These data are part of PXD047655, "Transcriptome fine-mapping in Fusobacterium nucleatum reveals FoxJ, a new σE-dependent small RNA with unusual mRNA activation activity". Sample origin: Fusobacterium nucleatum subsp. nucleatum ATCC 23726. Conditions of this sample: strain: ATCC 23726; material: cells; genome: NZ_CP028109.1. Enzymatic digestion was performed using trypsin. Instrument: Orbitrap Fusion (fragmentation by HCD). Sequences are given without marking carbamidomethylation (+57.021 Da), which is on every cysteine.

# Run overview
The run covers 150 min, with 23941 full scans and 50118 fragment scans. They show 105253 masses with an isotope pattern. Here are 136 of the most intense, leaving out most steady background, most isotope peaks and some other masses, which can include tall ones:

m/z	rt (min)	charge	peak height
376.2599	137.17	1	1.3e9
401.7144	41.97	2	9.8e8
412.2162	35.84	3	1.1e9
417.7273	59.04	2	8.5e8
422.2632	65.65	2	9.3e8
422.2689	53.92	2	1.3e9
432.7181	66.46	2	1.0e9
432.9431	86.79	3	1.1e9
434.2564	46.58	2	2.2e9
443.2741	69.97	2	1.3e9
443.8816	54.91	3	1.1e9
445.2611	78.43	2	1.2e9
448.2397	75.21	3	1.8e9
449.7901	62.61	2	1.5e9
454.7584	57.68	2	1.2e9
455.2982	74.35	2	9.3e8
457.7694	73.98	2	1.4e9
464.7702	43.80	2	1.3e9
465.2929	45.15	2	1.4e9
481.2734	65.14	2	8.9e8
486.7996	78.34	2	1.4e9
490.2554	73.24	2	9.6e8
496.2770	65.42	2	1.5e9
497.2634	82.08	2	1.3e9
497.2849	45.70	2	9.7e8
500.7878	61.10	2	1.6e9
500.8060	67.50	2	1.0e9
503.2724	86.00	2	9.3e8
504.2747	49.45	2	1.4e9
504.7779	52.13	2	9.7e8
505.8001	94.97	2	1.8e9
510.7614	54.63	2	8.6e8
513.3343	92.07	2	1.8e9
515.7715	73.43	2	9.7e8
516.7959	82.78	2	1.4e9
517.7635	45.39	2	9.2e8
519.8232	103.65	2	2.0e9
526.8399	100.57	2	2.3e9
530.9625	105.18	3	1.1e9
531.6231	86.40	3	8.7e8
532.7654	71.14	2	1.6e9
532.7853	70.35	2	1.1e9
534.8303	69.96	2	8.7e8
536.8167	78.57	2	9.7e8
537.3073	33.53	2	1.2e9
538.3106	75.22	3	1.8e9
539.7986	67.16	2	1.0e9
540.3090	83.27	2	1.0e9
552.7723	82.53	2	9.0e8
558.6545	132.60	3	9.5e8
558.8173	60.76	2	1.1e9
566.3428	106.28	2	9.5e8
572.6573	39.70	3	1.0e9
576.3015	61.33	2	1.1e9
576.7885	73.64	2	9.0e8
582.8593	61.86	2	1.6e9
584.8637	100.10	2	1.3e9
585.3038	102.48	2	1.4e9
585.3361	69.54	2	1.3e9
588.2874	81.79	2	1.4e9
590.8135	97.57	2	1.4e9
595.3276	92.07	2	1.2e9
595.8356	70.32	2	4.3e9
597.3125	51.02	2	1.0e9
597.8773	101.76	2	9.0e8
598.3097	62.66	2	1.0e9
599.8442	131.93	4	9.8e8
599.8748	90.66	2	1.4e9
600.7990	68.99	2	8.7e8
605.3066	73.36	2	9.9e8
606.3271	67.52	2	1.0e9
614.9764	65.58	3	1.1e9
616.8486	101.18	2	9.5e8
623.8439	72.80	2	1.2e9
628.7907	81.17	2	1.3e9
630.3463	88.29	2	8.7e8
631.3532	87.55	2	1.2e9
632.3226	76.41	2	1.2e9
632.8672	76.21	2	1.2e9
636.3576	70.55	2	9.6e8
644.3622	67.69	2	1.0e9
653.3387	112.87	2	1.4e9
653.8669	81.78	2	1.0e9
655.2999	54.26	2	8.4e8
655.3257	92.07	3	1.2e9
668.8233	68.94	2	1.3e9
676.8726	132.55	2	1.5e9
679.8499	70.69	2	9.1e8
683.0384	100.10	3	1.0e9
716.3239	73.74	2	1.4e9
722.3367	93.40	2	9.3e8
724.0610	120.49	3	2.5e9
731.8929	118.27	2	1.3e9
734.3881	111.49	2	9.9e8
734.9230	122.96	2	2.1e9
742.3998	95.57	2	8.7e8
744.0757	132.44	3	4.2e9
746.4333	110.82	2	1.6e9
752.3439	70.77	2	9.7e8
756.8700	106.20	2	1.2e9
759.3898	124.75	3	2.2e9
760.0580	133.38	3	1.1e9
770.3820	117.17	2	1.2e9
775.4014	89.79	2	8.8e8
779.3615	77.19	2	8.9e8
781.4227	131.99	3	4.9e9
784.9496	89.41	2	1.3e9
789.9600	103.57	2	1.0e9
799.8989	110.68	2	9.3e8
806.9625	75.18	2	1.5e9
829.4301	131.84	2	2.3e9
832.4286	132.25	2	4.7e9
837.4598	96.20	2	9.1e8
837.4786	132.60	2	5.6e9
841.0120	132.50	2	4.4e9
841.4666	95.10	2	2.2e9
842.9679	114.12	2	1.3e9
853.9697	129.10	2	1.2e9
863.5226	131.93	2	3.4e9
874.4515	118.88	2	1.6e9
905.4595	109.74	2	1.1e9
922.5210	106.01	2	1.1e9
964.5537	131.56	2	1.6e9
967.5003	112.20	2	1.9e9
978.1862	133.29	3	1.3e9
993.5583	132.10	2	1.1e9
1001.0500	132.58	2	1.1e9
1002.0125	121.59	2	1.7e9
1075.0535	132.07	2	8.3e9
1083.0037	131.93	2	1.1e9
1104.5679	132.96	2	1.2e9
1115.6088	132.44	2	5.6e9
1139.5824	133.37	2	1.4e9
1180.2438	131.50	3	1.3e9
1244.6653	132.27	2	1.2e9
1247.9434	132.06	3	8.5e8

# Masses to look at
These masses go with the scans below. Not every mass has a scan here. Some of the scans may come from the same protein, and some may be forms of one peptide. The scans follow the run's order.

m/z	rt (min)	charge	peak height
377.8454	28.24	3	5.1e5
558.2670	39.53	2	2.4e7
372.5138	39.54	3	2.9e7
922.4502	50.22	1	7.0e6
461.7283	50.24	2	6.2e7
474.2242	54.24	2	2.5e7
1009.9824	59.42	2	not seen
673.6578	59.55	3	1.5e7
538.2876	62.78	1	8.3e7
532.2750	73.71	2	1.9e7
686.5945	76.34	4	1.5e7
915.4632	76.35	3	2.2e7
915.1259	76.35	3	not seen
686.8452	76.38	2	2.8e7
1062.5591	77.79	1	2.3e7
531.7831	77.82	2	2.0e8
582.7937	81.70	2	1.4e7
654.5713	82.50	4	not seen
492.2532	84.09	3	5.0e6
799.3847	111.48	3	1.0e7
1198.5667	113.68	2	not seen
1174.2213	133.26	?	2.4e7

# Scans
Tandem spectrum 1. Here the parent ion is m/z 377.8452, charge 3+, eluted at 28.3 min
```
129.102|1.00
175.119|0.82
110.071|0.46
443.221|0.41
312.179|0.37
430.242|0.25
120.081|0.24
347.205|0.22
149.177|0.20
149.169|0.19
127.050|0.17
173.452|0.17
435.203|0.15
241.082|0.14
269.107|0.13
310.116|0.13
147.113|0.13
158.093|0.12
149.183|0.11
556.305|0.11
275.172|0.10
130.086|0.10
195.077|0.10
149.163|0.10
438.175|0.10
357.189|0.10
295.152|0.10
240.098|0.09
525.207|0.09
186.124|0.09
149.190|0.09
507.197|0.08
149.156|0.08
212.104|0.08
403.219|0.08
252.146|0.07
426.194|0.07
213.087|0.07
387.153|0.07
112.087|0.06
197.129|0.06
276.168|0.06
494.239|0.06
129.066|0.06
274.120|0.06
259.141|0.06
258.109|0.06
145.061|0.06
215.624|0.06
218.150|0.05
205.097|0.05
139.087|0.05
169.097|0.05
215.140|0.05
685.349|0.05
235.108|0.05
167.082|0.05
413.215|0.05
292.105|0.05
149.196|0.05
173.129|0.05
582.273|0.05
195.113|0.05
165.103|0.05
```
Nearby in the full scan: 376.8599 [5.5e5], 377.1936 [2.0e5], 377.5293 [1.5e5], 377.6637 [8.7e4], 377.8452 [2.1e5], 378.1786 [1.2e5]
Fragment annotation:
* 175.119 = y1 +R
* 276.168 = y2 +T
* 347.205 = y3 +A
* 494.239 = y4 +M[+15.9949]
* 310.116 = b3 +DGH
* 438.175 = b4 +Q
* 525.207 = b5 +S
* 158.093 = y1-NH3
* 259.141 = y2-NH3
* 165.103 = y3-H2O++
* 430.242 = y4-CH4SO
* 292.105 = b3-H2O
* 507.197 = b5-H2O
* 145.061 = a2
* 110.071 = Imm-H
* 112.087 = Imm-R-NH3
Leading candidate: DGHQSLM[+15.9949]ATR (99%)
Source protein: HMGL-like protein (oadA, D5RB19)

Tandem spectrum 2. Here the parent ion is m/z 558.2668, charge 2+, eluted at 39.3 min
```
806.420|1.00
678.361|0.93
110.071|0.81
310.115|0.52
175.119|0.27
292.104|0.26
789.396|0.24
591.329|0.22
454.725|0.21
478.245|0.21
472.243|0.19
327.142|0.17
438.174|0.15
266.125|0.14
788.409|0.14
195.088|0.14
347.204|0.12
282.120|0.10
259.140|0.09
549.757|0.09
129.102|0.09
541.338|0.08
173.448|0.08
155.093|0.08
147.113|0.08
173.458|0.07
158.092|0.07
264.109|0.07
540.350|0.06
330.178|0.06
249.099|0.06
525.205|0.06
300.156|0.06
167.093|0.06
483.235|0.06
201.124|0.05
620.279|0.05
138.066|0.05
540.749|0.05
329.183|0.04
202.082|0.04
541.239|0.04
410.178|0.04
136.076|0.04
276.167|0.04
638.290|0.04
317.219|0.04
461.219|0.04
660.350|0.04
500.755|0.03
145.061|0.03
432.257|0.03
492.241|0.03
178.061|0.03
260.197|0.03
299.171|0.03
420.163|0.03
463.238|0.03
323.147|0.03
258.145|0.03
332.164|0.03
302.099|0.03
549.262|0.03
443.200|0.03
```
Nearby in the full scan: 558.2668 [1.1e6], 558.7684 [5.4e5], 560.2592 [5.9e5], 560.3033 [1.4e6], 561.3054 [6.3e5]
Compared with scan 1, the neutral mass is about 15.99 Da lighter. Shared peaks include scan 1's b3, b4, b5, y1, y2 and y3. Shifted by that mass: scan 1's y4 to 478.245.
Fragment annotation:
* 175.119 = y1 +R
* 276.167 = y2 +T
* 347.204 = y3 +A
* 478.245 = y4 +M
* 591.329 = y5 +L
* 678.361 = y6 +S
* 806.420 = y7 +Q
* 472.243 = y8++ +H
* 500.755 = y9++ +G
* 310.115 = b3 +DGH
* 438.174 = b4 +Q
* 525.205 = b5 +S
* 638.290 = b6 +L
* 158.092 = y1-NH3
* 259.140 = y2-NH3
* 330.178 = y3-NH3
* 461.219 = y4-NH3
* 660.350 = y6-H2O
* 788.409 = y7-H2O
* 789.396 = y7-NH3
* 463.238 = y8-H2O++
* 492.241 = y9-NH3++
* 292.104 = b3-H2O
* 420.163 = b4-H2O
* 620.279 = b6-H2O
* 145.061 = a2
* 282.120 = a3
* 410.178 = a4
* 549.262 = p-H2O++
* 549.757 = p-NH3++
* 167.093 = int. GH-CO
* 195.088 = int. GH
* 201.124 = int. SL
* 266.125 = int. HQ
* 323.147 = int. GHQ
* 329.183 = int. QSL
* 332.164 = int. SLM
* 110.071 = Imm-H
Leading candidate: DGHQSLMATR (99%)
Source protein: HMGL-like protein (oadA, D5RB19)

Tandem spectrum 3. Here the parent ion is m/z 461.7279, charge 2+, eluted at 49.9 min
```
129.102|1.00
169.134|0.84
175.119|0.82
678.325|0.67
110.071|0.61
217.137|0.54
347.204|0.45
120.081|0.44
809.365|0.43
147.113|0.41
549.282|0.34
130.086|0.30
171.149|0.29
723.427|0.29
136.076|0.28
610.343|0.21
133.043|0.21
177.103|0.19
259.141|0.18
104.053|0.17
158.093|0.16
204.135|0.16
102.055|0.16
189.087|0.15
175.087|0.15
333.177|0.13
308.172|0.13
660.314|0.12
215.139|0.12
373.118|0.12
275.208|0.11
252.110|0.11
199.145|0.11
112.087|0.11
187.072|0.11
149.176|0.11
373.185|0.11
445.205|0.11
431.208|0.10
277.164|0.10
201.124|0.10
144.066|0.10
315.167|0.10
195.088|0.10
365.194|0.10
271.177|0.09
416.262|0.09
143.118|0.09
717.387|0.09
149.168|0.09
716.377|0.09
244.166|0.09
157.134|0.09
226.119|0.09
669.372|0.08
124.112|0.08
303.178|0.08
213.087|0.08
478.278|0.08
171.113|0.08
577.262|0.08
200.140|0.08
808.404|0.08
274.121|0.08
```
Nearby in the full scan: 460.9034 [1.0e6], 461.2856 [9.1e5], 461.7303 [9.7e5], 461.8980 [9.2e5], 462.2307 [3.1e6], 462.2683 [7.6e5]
Fragment annotation:
* 175.119 = y1 +R
* 549.282 = y4 +TCL
* 678.325 = y5 +E
* 809.365 = y6 +M
* 158.093 = y1-NH3
* 271.177 = y2-NH3
* 431.208 = y3-NH3
* 660.314 = y5-H2O
* 217.137 = a2
* 102.055 = Imm-E
* 104.053 = Imm-M
* 112.087 = Imm-R-NH3
* 133.043 = Imm-C(cam)
Leading candidate: IMETCLR (98%)
Source protein: HMGL-like protein (oadA, D5RB19)

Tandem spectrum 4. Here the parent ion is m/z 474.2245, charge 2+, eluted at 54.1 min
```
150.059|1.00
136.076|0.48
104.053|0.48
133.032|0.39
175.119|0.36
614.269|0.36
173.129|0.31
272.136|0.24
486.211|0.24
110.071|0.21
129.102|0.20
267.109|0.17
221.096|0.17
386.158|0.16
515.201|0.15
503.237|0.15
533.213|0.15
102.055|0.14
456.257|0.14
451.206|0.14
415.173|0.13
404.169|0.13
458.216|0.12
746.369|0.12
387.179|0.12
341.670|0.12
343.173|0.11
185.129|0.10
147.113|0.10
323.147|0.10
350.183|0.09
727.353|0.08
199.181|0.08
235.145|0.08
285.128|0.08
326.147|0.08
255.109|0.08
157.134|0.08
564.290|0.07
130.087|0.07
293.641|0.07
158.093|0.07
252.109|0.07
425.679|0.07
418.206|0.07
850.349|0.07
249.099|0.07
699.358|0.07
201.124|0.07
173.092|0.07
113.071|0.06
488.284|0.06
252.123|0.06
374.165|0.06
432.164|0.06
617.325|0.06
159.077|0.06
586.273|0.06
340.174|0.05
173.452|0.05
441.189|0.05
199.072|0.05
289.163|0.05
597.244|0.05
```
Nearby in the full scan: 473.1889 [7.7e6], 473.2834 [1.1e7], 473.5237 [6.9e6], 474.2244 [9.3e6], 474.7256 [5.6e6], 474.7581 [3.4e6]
Fragment annotation:
* 150.059 = y1 +M
* 221.096 = b2 +YG
* 415.173 = b4 +GH
* 486.211 = b5 +A
* 614.269 = b6 +Q
* 727.353 = b7 +L
* 597.244 = b6-NH3
* 387.179 = a4
* 458.216 = a5
* 586.273 = a6
* 699.358 = a7
* 252.109 = int. GGH
* 323.147 = int. GGHA
* 104.053 = Imm-M
* 110.071 = Imm-H
* 136.076 = Imm-Y
Leading candidate: YGGHAQLAM (99%)
Source protein: HMGL-like protein (oadA, D5RB19)

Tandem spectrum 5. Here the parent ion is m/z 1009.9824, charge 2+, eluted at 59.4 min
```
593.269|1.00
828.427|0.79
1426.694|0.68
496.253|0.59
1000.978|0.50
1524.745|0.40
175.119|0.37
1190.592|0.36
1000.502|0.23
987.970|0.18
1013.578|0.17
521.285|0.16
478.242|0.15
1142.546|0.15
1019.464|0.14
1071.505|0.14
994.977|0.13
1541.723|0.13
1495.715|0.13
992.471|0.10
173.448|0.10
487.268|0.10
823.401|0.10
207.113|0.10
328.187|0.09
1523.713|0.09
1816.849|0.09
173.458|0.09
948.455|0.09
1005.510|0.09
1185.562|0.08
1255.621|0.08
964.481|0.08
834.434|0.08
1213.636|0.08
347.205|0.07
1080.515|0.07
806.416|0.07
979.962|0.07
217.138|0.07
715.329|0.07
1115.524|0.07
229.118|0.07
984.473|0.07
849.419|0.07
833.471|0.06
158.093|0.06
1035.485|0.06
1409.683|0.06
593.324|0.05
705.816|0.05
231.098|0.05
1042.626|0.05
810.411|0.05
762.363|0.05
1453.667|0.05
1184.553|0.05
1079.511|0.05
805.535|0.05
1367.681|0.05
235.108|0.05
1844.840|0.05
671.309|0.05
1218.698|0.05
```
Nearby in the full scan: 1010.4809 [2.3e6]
Compared with scan 2, this peptide measures about 903.43 Da heavier. Recurring here: scan 2's y1, y3, y4 and y7. Moved by the same mass: scan 2's b6 to 1541.723 (b13 here).
Fragment annotation:
* 175.119 = y1 +R
* 347.205 = y3 +AT
* 478.242 = y4 +M
* 806.416 = y7 +QSL
* 1000.502 = y9 +GH
* 1115.524 = y10 +D
* 823.401 = y14++
* 1019.464 = b8
* 671.309 = b11++ +GHQ
* 1541.723 = b13 +SL
* 1844.840 = b16 +MAT
* 158.093 = y1-NH3
* 1367.681 = y12-NH3
* 705.816 = b12-H2O++
* 1523.713 = b13-H2O
* 762.363 = b13-H2O++
* 217.138 = a2
* 1816.849 = a16
* 1000.978 = p-H2O++
Leading candidate: IMETCLRDGHQSLMATR (99%)
Source protein: HMGL-like protein (oadA, D5RB19)

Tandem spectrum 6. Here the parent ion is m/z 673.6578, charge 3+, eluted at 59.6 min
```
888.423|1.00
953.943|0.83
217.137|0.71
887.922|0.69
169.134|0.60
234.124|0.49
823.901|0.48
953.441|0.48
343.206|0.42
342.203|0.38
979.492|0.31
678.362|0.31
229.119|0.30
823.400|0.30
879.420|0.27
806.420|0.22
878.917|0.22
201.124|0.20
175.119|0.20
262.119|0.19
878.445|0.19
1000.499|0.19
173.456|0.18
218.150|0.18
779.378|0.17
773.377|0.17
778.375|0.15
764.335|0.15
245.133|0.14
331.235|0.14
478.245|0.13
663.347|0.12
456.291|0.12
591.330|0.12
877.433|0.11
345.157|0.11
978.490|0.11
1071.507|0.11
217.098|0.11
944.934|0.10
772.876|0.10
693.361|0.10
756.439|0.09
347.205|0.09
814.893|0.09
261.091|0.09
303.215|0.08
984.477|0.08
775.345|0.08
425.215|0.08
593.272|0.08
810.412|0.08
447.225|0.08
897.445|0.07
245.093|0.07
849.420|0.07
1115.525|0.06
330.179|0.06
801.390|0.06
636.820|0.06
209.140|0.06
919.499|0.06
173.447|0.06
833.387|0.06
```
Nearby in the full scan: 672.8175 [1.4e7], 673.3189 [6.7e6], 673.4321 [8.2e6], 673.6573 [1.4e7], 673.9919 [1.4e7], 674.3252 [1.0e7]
Same neutral mass as scan 5, in a different charge state and at about the same time. The peaks in common include that scan's y1, y3, y4, y7, y9, y10 and y14++.
Fragment annotation:
* 175.119 = y1 +R
* 347.205 = y3 +AT
* 478.245 = y4 +M
* 591.330 = y5 +L
* 678.362 = y6 +S
* 806.420 = y7 +Q
* 1000.499 = y9 +GH
* 1115.525 = y10 +D
* 772.876 = y13++ +CLR
* 823.400 = y14++ +T
* 887.922 = y15++ +E
* 953.441 = y16++ +M
* 245.133 = b2 +IM
* 330.179 = y3-NH3
* 814.893 = y14-NH3++
* 878.917 = y15-H2O++
* 944.934 = y16-NH3++
* 217.137 = a2
* 773.377 = y13++ isotope
* 823.901 = y14++ isotope
* 879.420 = y15-H2O++ isotope
* 888.423 = y15++ isotope
* 953.943 = y16++ isotope
Leading candidate: IMETCLRDGHQSLMATR (99%)
Source protein: HMGL-like protein (oadA, D5RB19)

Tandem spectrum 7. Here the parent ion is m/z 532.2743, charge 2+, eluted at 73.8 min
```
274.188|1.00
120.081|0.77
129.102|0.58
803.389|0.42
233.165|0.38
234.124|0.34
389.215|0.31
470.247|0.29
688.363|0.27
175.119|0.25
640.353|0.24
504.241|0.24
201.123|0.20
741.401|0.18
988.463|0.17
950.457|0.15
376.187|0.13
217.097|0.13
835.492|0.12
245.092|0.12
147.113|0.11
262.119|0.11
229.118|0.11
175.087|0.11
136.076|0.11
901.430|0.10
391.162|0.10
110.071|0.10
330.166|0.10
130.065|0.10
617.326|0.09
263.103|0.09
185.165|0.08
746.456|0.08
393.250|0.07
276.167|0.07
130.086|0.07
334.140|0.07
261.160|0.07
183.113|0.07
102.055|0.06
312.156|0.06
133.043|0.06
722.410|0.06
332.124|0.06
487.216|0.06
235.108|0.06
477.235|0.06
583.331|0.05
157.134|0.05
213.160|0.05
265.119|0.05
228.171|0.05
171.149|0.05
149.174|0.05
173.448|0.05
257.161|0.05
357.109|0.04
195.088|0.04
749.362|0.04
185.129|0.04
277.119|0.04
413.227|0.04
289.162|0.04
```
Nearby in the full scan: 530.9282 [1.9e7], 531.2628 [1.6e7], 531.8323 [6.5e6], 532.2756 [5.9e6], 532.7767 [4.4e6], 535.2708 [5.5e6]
Fragment annotation:
* 175.119 = y1 +R
* 274.188 = y2 +V
* 389.215 = y3 +D
* 504.241 = y4 +N[+0.9840]
* 617.326 = y5 +L
* 688.363 = y6 +A
* 803.389 = y7 +D
* 950.457 = y8 +F
* 261.160 = b2 +IF
* 376.187 = b3 +D
* 257.161 = y2-NH3
* 487.216 = y4-NH3
* 233.165 = a2
* 157.134 = int. AL-CO
* 185.129 = int. AL
* 201.123 = int. LN[+0.9840]-CO
* 229.118 = int. LN[+0.9840]
* 235.108 = int. FD-CO
* 263.103 = int. FD
* 334.140 = int. FDA
* 120.081 = Imm-F
Leading candidate: IFDALN[+0.9840]DVR (99%)
Source protein: HMGL-like protein (oadA, D5RB19)

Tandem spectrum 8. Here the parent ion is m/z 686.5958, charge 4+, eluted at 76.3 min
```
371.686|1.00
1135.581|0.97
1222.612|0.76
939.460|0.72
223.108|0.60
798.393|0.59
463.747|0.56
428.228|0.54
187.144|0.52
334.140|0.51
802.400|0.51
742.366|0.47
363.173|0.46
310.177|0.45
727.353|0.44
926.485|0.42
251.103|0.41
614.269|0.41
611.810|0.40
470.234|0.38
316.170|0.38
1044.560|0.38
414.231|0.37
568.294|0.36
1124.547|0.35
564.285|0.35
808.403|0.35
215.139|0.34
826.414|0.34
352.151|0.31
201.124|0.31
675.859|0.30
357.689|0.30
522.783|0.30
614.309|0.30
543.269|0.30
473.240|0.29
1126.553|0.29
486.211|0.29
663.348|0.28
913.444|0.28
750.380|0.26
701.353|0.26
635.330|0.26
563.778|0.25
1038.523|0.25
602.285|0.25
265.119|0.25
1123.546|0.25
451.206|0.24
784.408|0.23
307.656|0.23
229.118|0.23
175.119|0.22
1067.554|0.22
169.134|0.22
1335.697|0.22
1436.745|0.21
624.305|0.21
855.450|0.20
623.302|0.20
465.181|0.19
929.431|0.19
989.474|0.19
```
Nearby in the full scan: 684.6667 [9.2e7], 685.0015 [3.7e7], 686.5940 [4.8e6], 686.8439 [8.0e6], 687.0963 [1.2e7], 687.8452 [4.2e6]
Fragment annotation:
* 310.177 = y2 +YK
* 473.240 = y3 +Y
* 602.285 = y4 +E
* 701.353 = y5 +V
* 802.400 = y6 +T
* 939.460 = y7 +H
* 470.234 = y7++
* 1038.523 = y8 +V
* 1135.581 = y9 +P
* 568.294 = y9++
* 1222.612 = y10 +S
* 611.810 = y10++
* 1335.697 = y11 +I
* 1436.745 = y12 +T
* 543.269 = b5
* 614.309 = b6 +A
* 307.656 = b6++
* 742.366 = b7 +Q
* 371.686 = b7++
* 855.450 = b8 +L
* 428.228 = b8++
* 926.485 = b9 +A
* 463.747 = b9++
* 363.173 = b7-NH3++
* 1126.553 = b11-H2O
* 563.778 = b11-H2O++
* 187.144 = int. TI-CO
* 201.124 = int. IS
* 215.139 = int. TI
* 223.108 = int. SY-CO
* 229.118 = int. VE
* 251.103 = int. SY
* 265.119 = int. YT
* 316.170 = int. LAM
* 334.140 = int. SYT-H2O
* 352.151 = int. SYT
* 663.348 = int. PVHTVE
* 564.285 = b11-H2O++ isotope
Leading candidate: KYGGHAQLAMSYTISPVHTVEYYK (99%)
Source protein: HMGL-like protein (oadA, D5RB19)

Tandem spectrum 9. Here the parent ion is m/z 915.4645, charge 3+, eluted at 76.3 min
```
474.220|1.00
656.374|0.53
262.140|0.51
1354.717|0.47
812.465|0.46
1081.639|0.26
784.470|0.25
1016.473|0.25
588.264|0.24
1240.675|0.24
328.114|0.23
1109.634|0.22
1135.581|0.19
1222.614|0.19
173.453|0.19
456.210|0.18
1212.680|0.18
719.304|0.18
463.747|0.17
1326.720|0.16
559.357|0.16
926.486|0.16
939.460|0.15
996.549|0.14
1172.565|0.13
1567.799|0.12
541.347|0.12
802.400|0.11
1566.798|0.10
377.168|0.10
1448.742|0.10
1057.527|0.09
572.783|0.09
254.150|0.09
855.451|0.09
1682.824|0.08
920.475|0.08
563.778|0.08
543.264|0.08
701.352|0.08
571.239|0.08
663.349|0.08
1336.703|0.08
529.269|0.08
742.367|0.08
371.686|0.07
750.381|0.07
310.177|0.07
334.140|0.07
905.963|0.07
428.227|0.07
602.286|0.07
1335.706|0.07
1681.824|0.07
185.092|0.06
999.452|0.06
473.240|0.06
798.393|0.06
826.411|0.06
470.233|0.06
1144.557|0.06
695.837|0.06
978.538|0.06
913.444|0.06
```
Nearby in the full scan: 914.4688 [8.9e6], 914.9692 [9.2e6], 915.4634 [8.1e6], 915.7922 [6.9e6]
Fragment annotation:
* 310.177 = y2 +YK
* 473.240 = y3 +Y
* 602.286 = y4 +E
* 701.352 = y5 +V
* 802.400 = y6 +T
* 939.460 = y7 +H
* 470.233 = y7++
* 1135.581 = y9 +PV
* 1222.614 = y10 +S
* 1335.706 = y11 +I
* 543.264 = b5
* 742.367 = b7 +AQ
* 371.686 = b7++
* 855.451 = b8 +L
* 428.227 = b8++
* 926.486 = b9 +A
* 463.747 = b9++
* 1057.527 = b10 +M
* 529.269 = b10++
* 1144.557 = b11 +S
* 572.783 = b11++
* 456.210 = y3-NH3
* 563.778 = b11-H2O++
* 695.837 = b13-H2O++
* 663.349 = int. PVHTVE
* 1336.703 = y11 isotope
Leading candidate: KYGGHAQLAMSYTISPVHTVEYYK at M+1 (90%)
Source protein: HMGL-like protein (oadA, D5RB19)

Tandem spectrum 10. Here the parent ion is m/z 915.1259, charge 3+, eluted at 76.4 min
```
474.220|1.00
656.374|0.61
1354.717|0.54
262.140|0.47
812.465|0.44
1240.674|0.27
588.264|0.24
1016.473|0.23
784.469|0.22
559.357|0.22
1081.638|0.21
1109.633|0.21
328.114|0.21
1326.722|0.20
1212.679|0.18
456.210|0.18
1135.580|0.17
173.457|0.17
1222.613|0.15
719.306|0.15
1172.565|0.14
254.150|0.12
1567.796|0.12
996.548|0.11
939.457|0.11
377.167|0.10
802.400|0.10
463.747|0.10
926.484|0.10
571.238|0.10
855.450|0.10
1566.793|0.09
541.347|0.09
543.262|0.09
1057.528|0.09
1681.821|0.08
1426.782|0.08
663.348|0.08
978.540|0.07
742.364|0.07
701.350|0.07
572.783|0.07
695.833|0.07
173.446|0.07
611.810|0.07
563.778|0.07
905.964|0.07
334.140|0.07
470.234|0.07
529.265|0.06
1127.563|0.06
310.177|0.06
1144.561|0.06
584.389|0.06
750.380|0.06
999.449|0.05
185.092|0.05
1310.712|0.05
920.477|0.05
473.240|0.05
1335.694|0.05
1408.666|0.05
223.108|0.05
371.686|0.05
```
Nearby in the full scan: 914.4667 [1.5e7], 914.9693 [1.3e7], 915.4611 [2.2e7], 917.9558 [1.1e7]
The same neutral mass as scan 8, in a different charge state and at about the same time. The peaks in common include scan 8's y5, y6, y7, y7++, y9, y10, y10++ and y11.
Fragment annotation:
* 310.177 = y2 +YK
* 473.240 = y3 +Y
* 701.350 = y5 +VE
* 802.400 = y6 +T
* 939.457 = y7 +H
* 470.234 = y7++
* 1135.580 = y9 +PV
* 1222.613 = y10 +S
* 611.810 = y10++
* 1335.694 = y11 +I
* 742.364 = b7
* 371.686 = b7++
* 855.450 = b8 +L
* 926.484 = b9 +A
* 463.747 = b9++
* 1057.528 = b10 +M
* 529.265 = b10++
* 1144.561 = b11 +S
* 572.783 = b11++
* 1408.666 = b13 +YT
* 456.210 = y3-NH3
* 563.778 = b11-H2O++
* 695.833 = b13-H2O++
* 1127.563 = b21-NH3++
* 663.348 = int. PVHTVE
Leading candidate: KYGGHAQLAMSYTISPVHTVEYYK (99%)
Source protein: HMGL-like protein (oadA, D5RB19)

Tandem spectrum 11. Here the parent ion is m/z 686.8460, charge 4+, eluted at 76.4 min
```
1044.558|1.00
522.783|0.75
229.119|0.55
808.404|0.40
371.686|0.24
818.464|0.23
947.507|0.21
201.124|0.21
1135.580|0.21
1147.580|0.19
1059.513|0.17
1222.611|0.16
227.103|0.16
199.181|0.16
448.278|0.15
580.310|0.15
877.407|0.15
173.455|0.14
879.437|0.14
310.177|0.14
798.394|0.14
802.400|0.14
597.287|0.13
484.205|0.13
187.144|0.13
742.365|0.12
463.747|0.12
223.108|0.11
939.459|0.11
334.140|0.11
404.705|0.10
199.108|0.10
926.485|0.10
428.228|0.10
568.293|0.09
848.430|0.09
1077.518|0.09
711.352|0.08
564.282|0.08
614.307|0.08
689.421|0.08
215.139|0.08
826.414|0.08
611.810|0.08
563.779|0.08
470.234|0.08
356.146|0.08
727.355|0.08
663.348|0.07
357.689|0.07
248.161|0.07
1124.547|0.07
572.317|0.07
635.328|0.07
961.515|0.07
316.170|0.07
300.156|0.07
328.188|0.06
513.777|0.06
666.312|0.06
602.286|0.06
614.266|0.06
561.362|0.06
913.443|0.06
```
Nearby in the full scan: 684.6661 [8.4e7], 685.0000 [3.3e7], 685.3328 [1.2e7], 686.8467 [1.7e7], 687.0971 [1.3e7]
Fragment annotation:
* 310.177 = y2 +YK
* 602.286 = y4 +EY
* 802.400 = y6 +TV
* 939.459 = y7 +H
* 470.234 = y7++
* 1135.580 = y9 +PV
* 568.293 = y9++
* 1222.611 = y10 +S
* 611.810 = y10++
* 614.307 = b6
* 742.365 = b7 +Q
* 371.686 = b7++
* 428.228 = b8++ +L
* 926.485 = b9 +A
* 463.747 = b9++
* 563.779 = b11-H2O++
* 316.170 = int. LAM
* 663.348 = int. PVHTVE
* 564.282 = b11-H2O++ isotope
Leading candidate: KYGGHAQLAMSYTISPVHTVEYYK at M+1 (90%)
Source protein: HMGL-like protein (oadA, D5RB19)

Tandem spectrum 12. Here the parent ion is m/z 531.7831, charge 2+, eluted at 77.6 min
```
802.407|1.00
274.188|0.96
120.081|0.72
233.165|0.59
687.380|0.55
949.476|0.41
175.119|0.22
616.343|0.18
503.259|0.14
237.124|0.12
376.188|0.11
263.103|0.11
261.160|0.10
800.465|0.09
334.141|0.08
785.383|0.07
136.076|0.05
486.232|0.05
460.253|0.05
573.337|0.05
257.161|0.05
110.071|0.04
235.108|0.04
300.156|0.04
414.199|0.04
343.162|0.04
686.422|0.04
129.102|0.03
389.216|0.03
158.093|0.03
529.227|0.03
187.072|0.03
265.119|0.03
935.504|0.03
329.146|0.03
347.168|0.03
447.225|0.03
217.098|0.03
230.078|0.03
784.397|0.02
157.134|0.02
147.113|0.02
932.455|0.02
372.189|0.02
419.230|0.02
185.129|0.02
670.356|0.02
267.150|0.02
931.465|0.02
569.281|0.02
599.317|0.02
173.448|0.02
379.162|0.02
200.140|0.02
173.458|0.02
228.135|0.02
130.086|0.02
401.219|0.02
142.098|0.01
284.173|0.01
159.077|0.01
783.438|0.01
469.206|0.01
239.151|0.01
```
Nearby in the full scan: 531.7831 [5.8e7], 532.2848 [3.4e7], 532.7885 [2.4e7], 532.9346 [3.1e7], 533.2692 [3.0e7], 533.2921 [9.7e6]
Compared with scan 7, this peptide measures about 0.98 Da lighter. Shared peaks include scan 7's b2, b3, y1, y2 and y3. Moved by the same mass: that scan's y4 to 503.259, y5 to 616.343, y6 to 687.380, y7 to 802.407, y8 to 949.476.
Fragment annotation:
* 175.119 = y1 +R
* 274.188 = y2 +V
* 389.216 = y3 +D
* 503.259 = y4 +N
* 616.343 = y5 +L
* 687.380 = y6 +A
* 802.407 = y7 +D
* 949.476 = y8 +F
* 261.160 = b2 +IF
* 376.188 = b3 +D
* 447.225 = b4 +A
* 158.093 = y1-NH3
* 257.161 = y2-NH3
* 372.189 = y3-NH3
* 486.232 = y4-NH3
* 599.317 = y5-NH3
* 670.356 = y6-NH3
* 784.397 = y7-H2O
* 785.383 = y7-NH3
* 931.465 = y8-H2O
* 932.455 = y8-NH3
* 233.165 = a2
* 419.230 = a4
* 157.134 = int. AL-CO
* 159.077 = int. DA-CO
* 185.129 = int. AL
* 187.072 = int. DA
* 200.140 = int. LN-CO
* 228.135 = int. LN
* 230.078 = int. ND
* 235.108 = int. FD-CO
* 263.103 = int. FD
* 300.156 = int. DAL
* 329.146 = int. NDV
* 334.141 = int. FDA
* 343.162 = int. LND
* 414.199 = int. DALN
* 120.081 = Imm-F
Leading candidate: IFDALNDVR (99%)
Source protein: HMGL-like protein (oadA, D5RB19)

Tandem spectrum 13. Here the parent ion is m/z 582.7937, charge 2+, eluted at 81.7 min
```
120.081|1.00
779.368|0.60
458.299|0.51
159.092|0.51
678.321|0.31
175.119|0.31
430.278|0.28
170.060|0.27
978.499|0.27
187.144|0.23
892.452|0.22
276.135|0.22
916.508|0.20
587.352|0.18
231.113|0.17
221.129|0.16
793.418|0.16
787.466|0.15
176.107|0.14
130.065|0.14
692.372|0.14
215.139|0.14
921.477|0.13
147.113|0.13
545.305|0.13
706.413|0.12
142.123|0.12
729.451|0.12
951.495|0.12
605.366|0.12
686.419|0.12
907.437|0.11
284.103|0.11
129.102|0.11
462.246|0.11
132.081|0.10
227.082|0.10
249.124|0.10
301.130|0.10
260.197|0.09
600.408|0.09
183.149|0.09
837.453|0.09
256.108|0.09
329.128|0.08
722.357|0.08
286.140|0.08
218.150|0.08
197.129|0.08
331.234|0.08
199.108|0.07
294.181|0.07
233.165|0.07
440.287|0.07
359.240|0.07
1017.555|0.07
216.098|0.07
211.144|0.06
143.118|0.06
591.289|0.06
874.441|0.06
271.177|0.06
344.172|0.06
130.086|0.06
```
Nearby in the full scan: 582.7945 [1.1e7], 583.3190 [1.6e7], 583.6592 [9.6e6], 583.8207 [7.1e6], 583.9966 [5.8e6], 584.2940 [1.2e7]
Fragment annotation:
* 175.119 = y1 +R
* 359.240 = y3 +AL
* 430.278 = y4 +A
* 545.305 = y5 +D
* 692.372 = y6 +F
* 793.418 = y7 +T
* 921.477 = y9 +GA
* 978.499 = y10 +G
* 301.130 = b3 +WGG
* 271.177 = y2-NH3
* 120.081 = Imm-F
* 159.092 = Imm-W
Leading candidate: WGGATFDAALR (99%)
Source protein: HMGL-like protein (oadA, D5RB19)

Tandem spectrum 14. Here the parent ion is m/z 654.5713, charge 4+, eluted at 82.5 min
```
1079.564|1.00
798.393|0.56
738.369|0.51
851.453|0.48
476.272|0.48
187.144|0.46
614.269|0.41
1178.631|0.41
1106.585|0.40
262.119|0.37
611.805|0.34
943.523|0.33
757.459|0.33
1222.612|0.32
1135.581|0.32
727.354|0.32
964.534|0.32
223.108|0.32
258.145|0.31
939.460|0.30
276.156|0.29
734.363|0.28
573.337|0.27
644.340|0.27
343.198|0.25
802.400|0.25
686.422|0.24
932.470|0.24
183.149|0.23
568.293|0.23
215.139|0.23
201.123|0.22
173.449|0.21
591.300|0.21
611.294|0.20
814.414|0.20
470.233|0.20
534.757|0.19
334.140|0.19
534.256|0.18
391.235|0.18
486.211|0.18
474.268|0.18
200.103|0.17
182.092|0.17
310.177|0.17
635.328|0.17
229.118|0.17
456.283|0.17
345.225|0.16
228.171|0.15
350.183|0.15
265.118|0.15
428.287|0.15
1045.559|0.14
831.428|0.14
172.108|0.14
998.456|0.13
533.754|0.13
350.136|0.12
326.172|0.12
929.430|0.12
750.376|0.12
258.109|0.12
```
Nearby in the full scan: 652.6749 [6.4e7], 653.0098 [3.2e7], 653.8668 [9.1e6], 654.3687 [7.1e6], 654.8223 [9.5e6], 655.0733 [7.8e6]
Relative to scan 8, the neutral mass is about 128.10 Da lighter. The peaks in common include scan 8's y2, y6, y7, y7++, y9, y9++, y10 and y10++. Moved by the same mass: scan 8's b6 to 486.211 (b5 here), b7 to 614.269 (b6 here), b8 to 727.354 (b7 here), b9 to 798.393 (b8 here).
Fragment annotation:
* 310.177 = y2 +YK
* 802.400 = y6
* 939.460 = y7 +H
* 470.233 = y7++
* 1135.581 = y9 +PV
* 568.293 = y9++
* 1222.612 = y10 +S
* 611.805 = y10++
* 486.211 = b5
* 614.269 = b6 +Q
* 727.354 = b7 +L
* 798.393 = b8 +A
* 929.430 = b9 +M
* 998.456 = b10-H2O
Leading candidate: YGGHAQLAMSYTISPVHTVEYYK (99%)
Source protein: HMGL-like protein (oadA, D5RB19)
Further peaks fit a co-eluting peptide: KVDIIFDSIEK [z=2] - b2 228.171, y2 276.156, b3 343.198, b4 456.283, y4 476.272, y5 591.300, y6 738.369, y7 851.453, y8 964.534, y9 1079.564, y10 1178.631

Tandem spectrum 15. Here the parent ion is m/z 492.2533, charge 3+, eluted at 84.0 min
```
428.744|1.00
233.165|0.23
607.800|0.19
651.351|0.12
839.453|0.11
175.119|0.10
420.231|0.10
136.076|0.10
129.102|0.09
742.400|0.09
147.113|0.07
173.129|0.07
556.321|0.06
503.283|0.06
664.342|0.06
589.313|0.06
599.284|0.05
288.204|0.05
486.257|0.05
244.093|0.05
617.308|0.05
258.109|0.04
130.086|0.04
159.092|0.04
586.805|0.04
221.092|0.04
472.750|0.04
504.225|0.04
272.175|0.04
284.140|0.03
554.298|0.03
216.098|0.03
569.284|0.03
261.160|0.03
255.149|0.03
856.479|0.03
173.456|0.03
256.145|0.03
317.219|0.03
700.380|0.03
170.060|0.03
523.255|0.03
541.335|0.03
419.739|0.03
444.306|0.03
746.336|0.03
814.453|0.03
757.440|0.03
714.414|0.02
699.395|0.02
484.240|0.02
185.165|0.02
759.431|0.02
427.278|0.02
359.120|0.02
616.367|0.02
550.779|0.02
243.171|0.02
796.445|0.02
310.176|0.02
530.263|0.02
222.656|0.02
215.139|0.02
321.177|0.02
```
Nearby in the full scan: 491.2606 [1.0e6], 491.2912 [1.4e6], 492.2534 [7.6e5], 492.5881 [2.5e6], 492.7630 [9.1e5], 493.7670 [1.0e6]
Fragment annotation:
* 175.119 = y1 +R
* 288.204 = y2 +L
* 444.306 = y3 +R
* 222.656 = y3++
* 759.431 = y5 +WE
* 856.479 = y6 +P
* 428.744 = y6++
* 486.257 = y7++ +D
* 550.779 = y8++ +E
* 607.800 = y9++ +N
* 664.342 = y10++ +L
* 261.160 = b2 +FL
* 427.278 = y3-NH3
* 556.321 = y4-NH3
* 742.400 = y5-NH3
* 839.453 = y6-NH3
* 419.739 = y6-H2O++
* 420.231 = y6-NH3++
* 599.284 = y9-NH3++
* 233.165 = a2
* 216.098 = int. NE-CO
* 244.093 = int. NE
* 256.145 = int. PW-CO
* 284.140 = int. PW
* 359.120 = int. NED
* 569.284 = int. PWER
* 159.092 = Imm-W
Leading candidate: FLNEDPWERLR (99%)
Source protein: HMGL-like protein (oadA, D5RB19)
Further peaks fit a co-eluting peptide: KLEIGVNTLADAVK [z=3] - y1 147.113, y3 317.219, y5 503.283, b5 541.335, y6 616.367

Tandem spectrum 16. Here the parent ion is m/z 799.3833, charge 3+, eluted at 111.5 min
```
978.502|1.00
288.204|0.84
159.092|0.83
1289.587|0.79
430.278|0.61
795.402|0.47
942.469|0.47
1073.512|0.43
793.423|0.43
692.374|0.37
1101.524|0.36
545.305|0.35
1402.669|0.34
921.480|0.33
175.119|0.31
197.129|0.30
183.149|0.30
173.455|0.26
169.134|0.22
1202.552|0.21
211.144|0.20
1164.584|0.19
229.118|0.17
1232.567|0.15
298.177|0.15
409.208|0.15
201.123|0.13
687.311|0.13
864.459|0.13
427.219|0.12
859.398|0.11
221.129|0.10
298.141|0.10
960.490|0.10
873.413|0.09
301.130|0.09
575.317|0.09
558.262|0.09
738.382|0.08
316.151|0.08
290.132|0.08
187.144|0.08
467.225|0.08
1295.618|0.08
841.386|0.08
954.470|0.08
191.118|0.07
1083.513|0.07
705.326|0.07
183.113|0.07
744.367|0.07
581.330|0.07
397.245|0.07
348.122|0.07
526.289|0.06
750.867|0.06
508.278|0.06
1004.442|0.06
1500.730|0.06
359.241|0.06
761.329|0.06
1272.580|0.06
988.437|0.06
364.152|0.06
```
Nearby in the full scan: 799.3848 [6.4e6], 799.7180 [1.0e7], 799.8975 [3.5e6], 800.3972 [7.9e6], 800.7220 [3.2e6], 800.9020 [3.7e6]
Relative to scan 13, this peptide measures about 1231.56 Da heavier. Shared peaks include that scan's y1, y3, y4, y5, y6, y7, y9 and y10.
Fragment annotation:
* 175.119 = y1 +R
* 288.204 = y2 +L
* 359.241 = y3 +A
* 430.278 = y4 +A
* 545.305 = y5 +D
* 692.374 = y6 +F
* 793.423 = y7 +T
* 864.459 = y8 +A
* 921.480 = y9 +G
* 978.502 = y10 +G
* 1164.584 = y11 +W
* 1295.618 = y12 +M
* 229.118 = b2 +LD
* 316.151 = b3 +S
* 859.398 = b8
* 1101.524 = b10 +LE
* 1232.567 = b11 +M
* 960.490 = y10-H2O
* 298.141 = b3-H2O
* 841.386 = b8-H2O
* 954.470 = b9-H2O
* 1083.513 = b10-H2O
* 201.123 = a2
* 301.130 = int. YH
* 364.152 = int. TFD
* 467.225 = int. HSLE
* 159.092 = Imm-W
Leading candidate: LDSVGYHSLEMWGGATFDAALR (99%)
Source protein: HMGL-like protein (oadA, D5RB19)
Further peaks fit a co-eluting peptide: VPLSEMFGYATDLR [z=2] - b2 197.129, b4 397.245, b5 526.289, y5 575.317, y6 738.382, y7 795.402, y8 942.469, y9 1073.512, y10 1202.552, y11 1289.587, y12 1402.669

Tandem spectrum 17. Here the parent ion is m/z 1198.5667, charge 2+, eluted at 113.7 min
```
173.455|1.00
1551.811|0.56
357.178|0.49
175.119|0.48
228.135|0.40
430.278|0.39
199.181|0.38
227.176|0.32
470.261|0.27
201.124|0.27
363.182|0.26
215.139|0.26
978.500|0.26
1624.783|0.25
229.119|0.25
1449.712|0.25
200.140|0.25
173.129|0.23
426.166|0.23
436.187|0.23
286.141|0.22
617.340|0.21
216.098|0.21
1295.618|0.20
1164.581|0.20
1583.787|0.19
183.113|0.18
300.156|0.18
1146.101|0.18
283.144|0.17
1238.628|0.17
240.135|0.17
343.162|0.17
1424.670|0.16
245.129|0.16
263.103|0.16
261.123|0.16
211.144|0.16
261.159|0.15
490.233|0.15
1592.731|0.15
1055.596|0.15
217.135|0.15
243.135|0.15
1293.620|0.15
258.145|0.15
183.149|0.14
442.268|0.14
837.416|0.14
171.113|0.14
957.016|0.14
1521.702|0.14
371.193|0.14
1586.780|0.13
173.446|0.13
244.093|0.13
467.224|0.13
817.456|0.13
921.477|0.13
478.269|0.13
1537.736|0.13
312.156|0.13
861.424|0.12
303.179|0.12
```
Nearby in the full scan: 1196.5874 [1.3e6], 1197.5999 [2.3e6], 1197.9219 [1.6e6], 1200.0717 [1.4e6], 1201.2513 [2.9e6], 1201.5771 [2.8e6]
Same neutral mass as scan 16, in a different charge state, but 2 min later. Recurring here: scan 16's b2, y1, y4, y9, y10, y11 and y12.
Fragment annotation:
* 175.119 = y1 +R
* 430.278 = y4 +AAL
* 921.477 = y9
* 978.500 = y10 +G
* 1164.581 = y11 +W
* 1295.618 = y12 +M
* 1424.670 = y13 +E
* 1537.736 = y14 +L
* 1624.783 = y15 +S
* 229.119 = b2 +LD
* 201.124 = a2
Leading candidate: LDSVGYHSLEMWGGATFDAALR (90%)
Source protein: HMGL-like protein (oadA, D5RB19)

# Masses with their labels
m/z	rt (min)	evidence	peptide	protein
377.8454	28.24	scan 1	DGHQSLM[+15.9949]ATR	oadA
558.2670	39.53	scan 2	DGHQSLMATR	oadA
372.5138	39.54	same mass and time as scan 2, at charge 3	DGHQSLMATR	oadA
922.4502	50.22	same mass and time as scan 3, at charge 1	IMETCLR	oadA
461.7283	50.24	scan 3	IMETCLR	oadA
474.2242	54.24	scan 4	YGGHAQLAM	oadA
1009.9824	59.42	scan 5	IMETCLRDGHQSLMATR	oadA
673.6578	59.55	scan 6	IMETCLRDGHQSLMATR	oadA
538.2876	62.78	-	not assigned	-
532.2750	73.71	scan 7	IFDALN[+0.9840]DVR	oadA
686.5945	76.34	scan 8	KYGGHAQLAMSYTISPVHTVEYYK	oadA
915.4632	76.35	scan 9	KYGGHAQLAMSYTISPVHTVEYYK at M+1	oadA
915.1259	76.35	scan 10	KYGGHAQLAMSYTISPVHTVEYYK	oadA
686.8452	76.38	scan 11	KYGGHAQLAMSYTISPVHTVEYYK at M+1	oadA
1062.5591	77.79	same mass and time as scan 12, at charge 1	IFDALNDVR	oadA
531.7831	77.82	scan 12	IFDALNDVR	oadA
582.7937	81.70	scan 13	WGGATFDAALR	oadA
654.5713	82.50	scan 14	YGGHAQLAMSYTISPVHTVEYYK	oadA
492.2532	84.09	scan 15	FLNEDPWERLR	oadA
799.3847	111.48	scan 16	LDSVGYHSLEMWGGATFDAALR	oadA
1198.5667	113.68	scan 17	LDSVGYHSLEMWGGATFDAALR	oadA
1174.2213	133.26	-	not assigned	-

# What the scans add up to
- Scans 1, 2, 3, 4, 5, 6, 7, 8, 9, 10, 11, 12, 13, 14, 15, 16 and 17: 10 peptides of HMGL-like protein (oadA, D5RB19). These scans cover residues 6-22, 35-67, 115-123 and 134-157 of its 448 residues.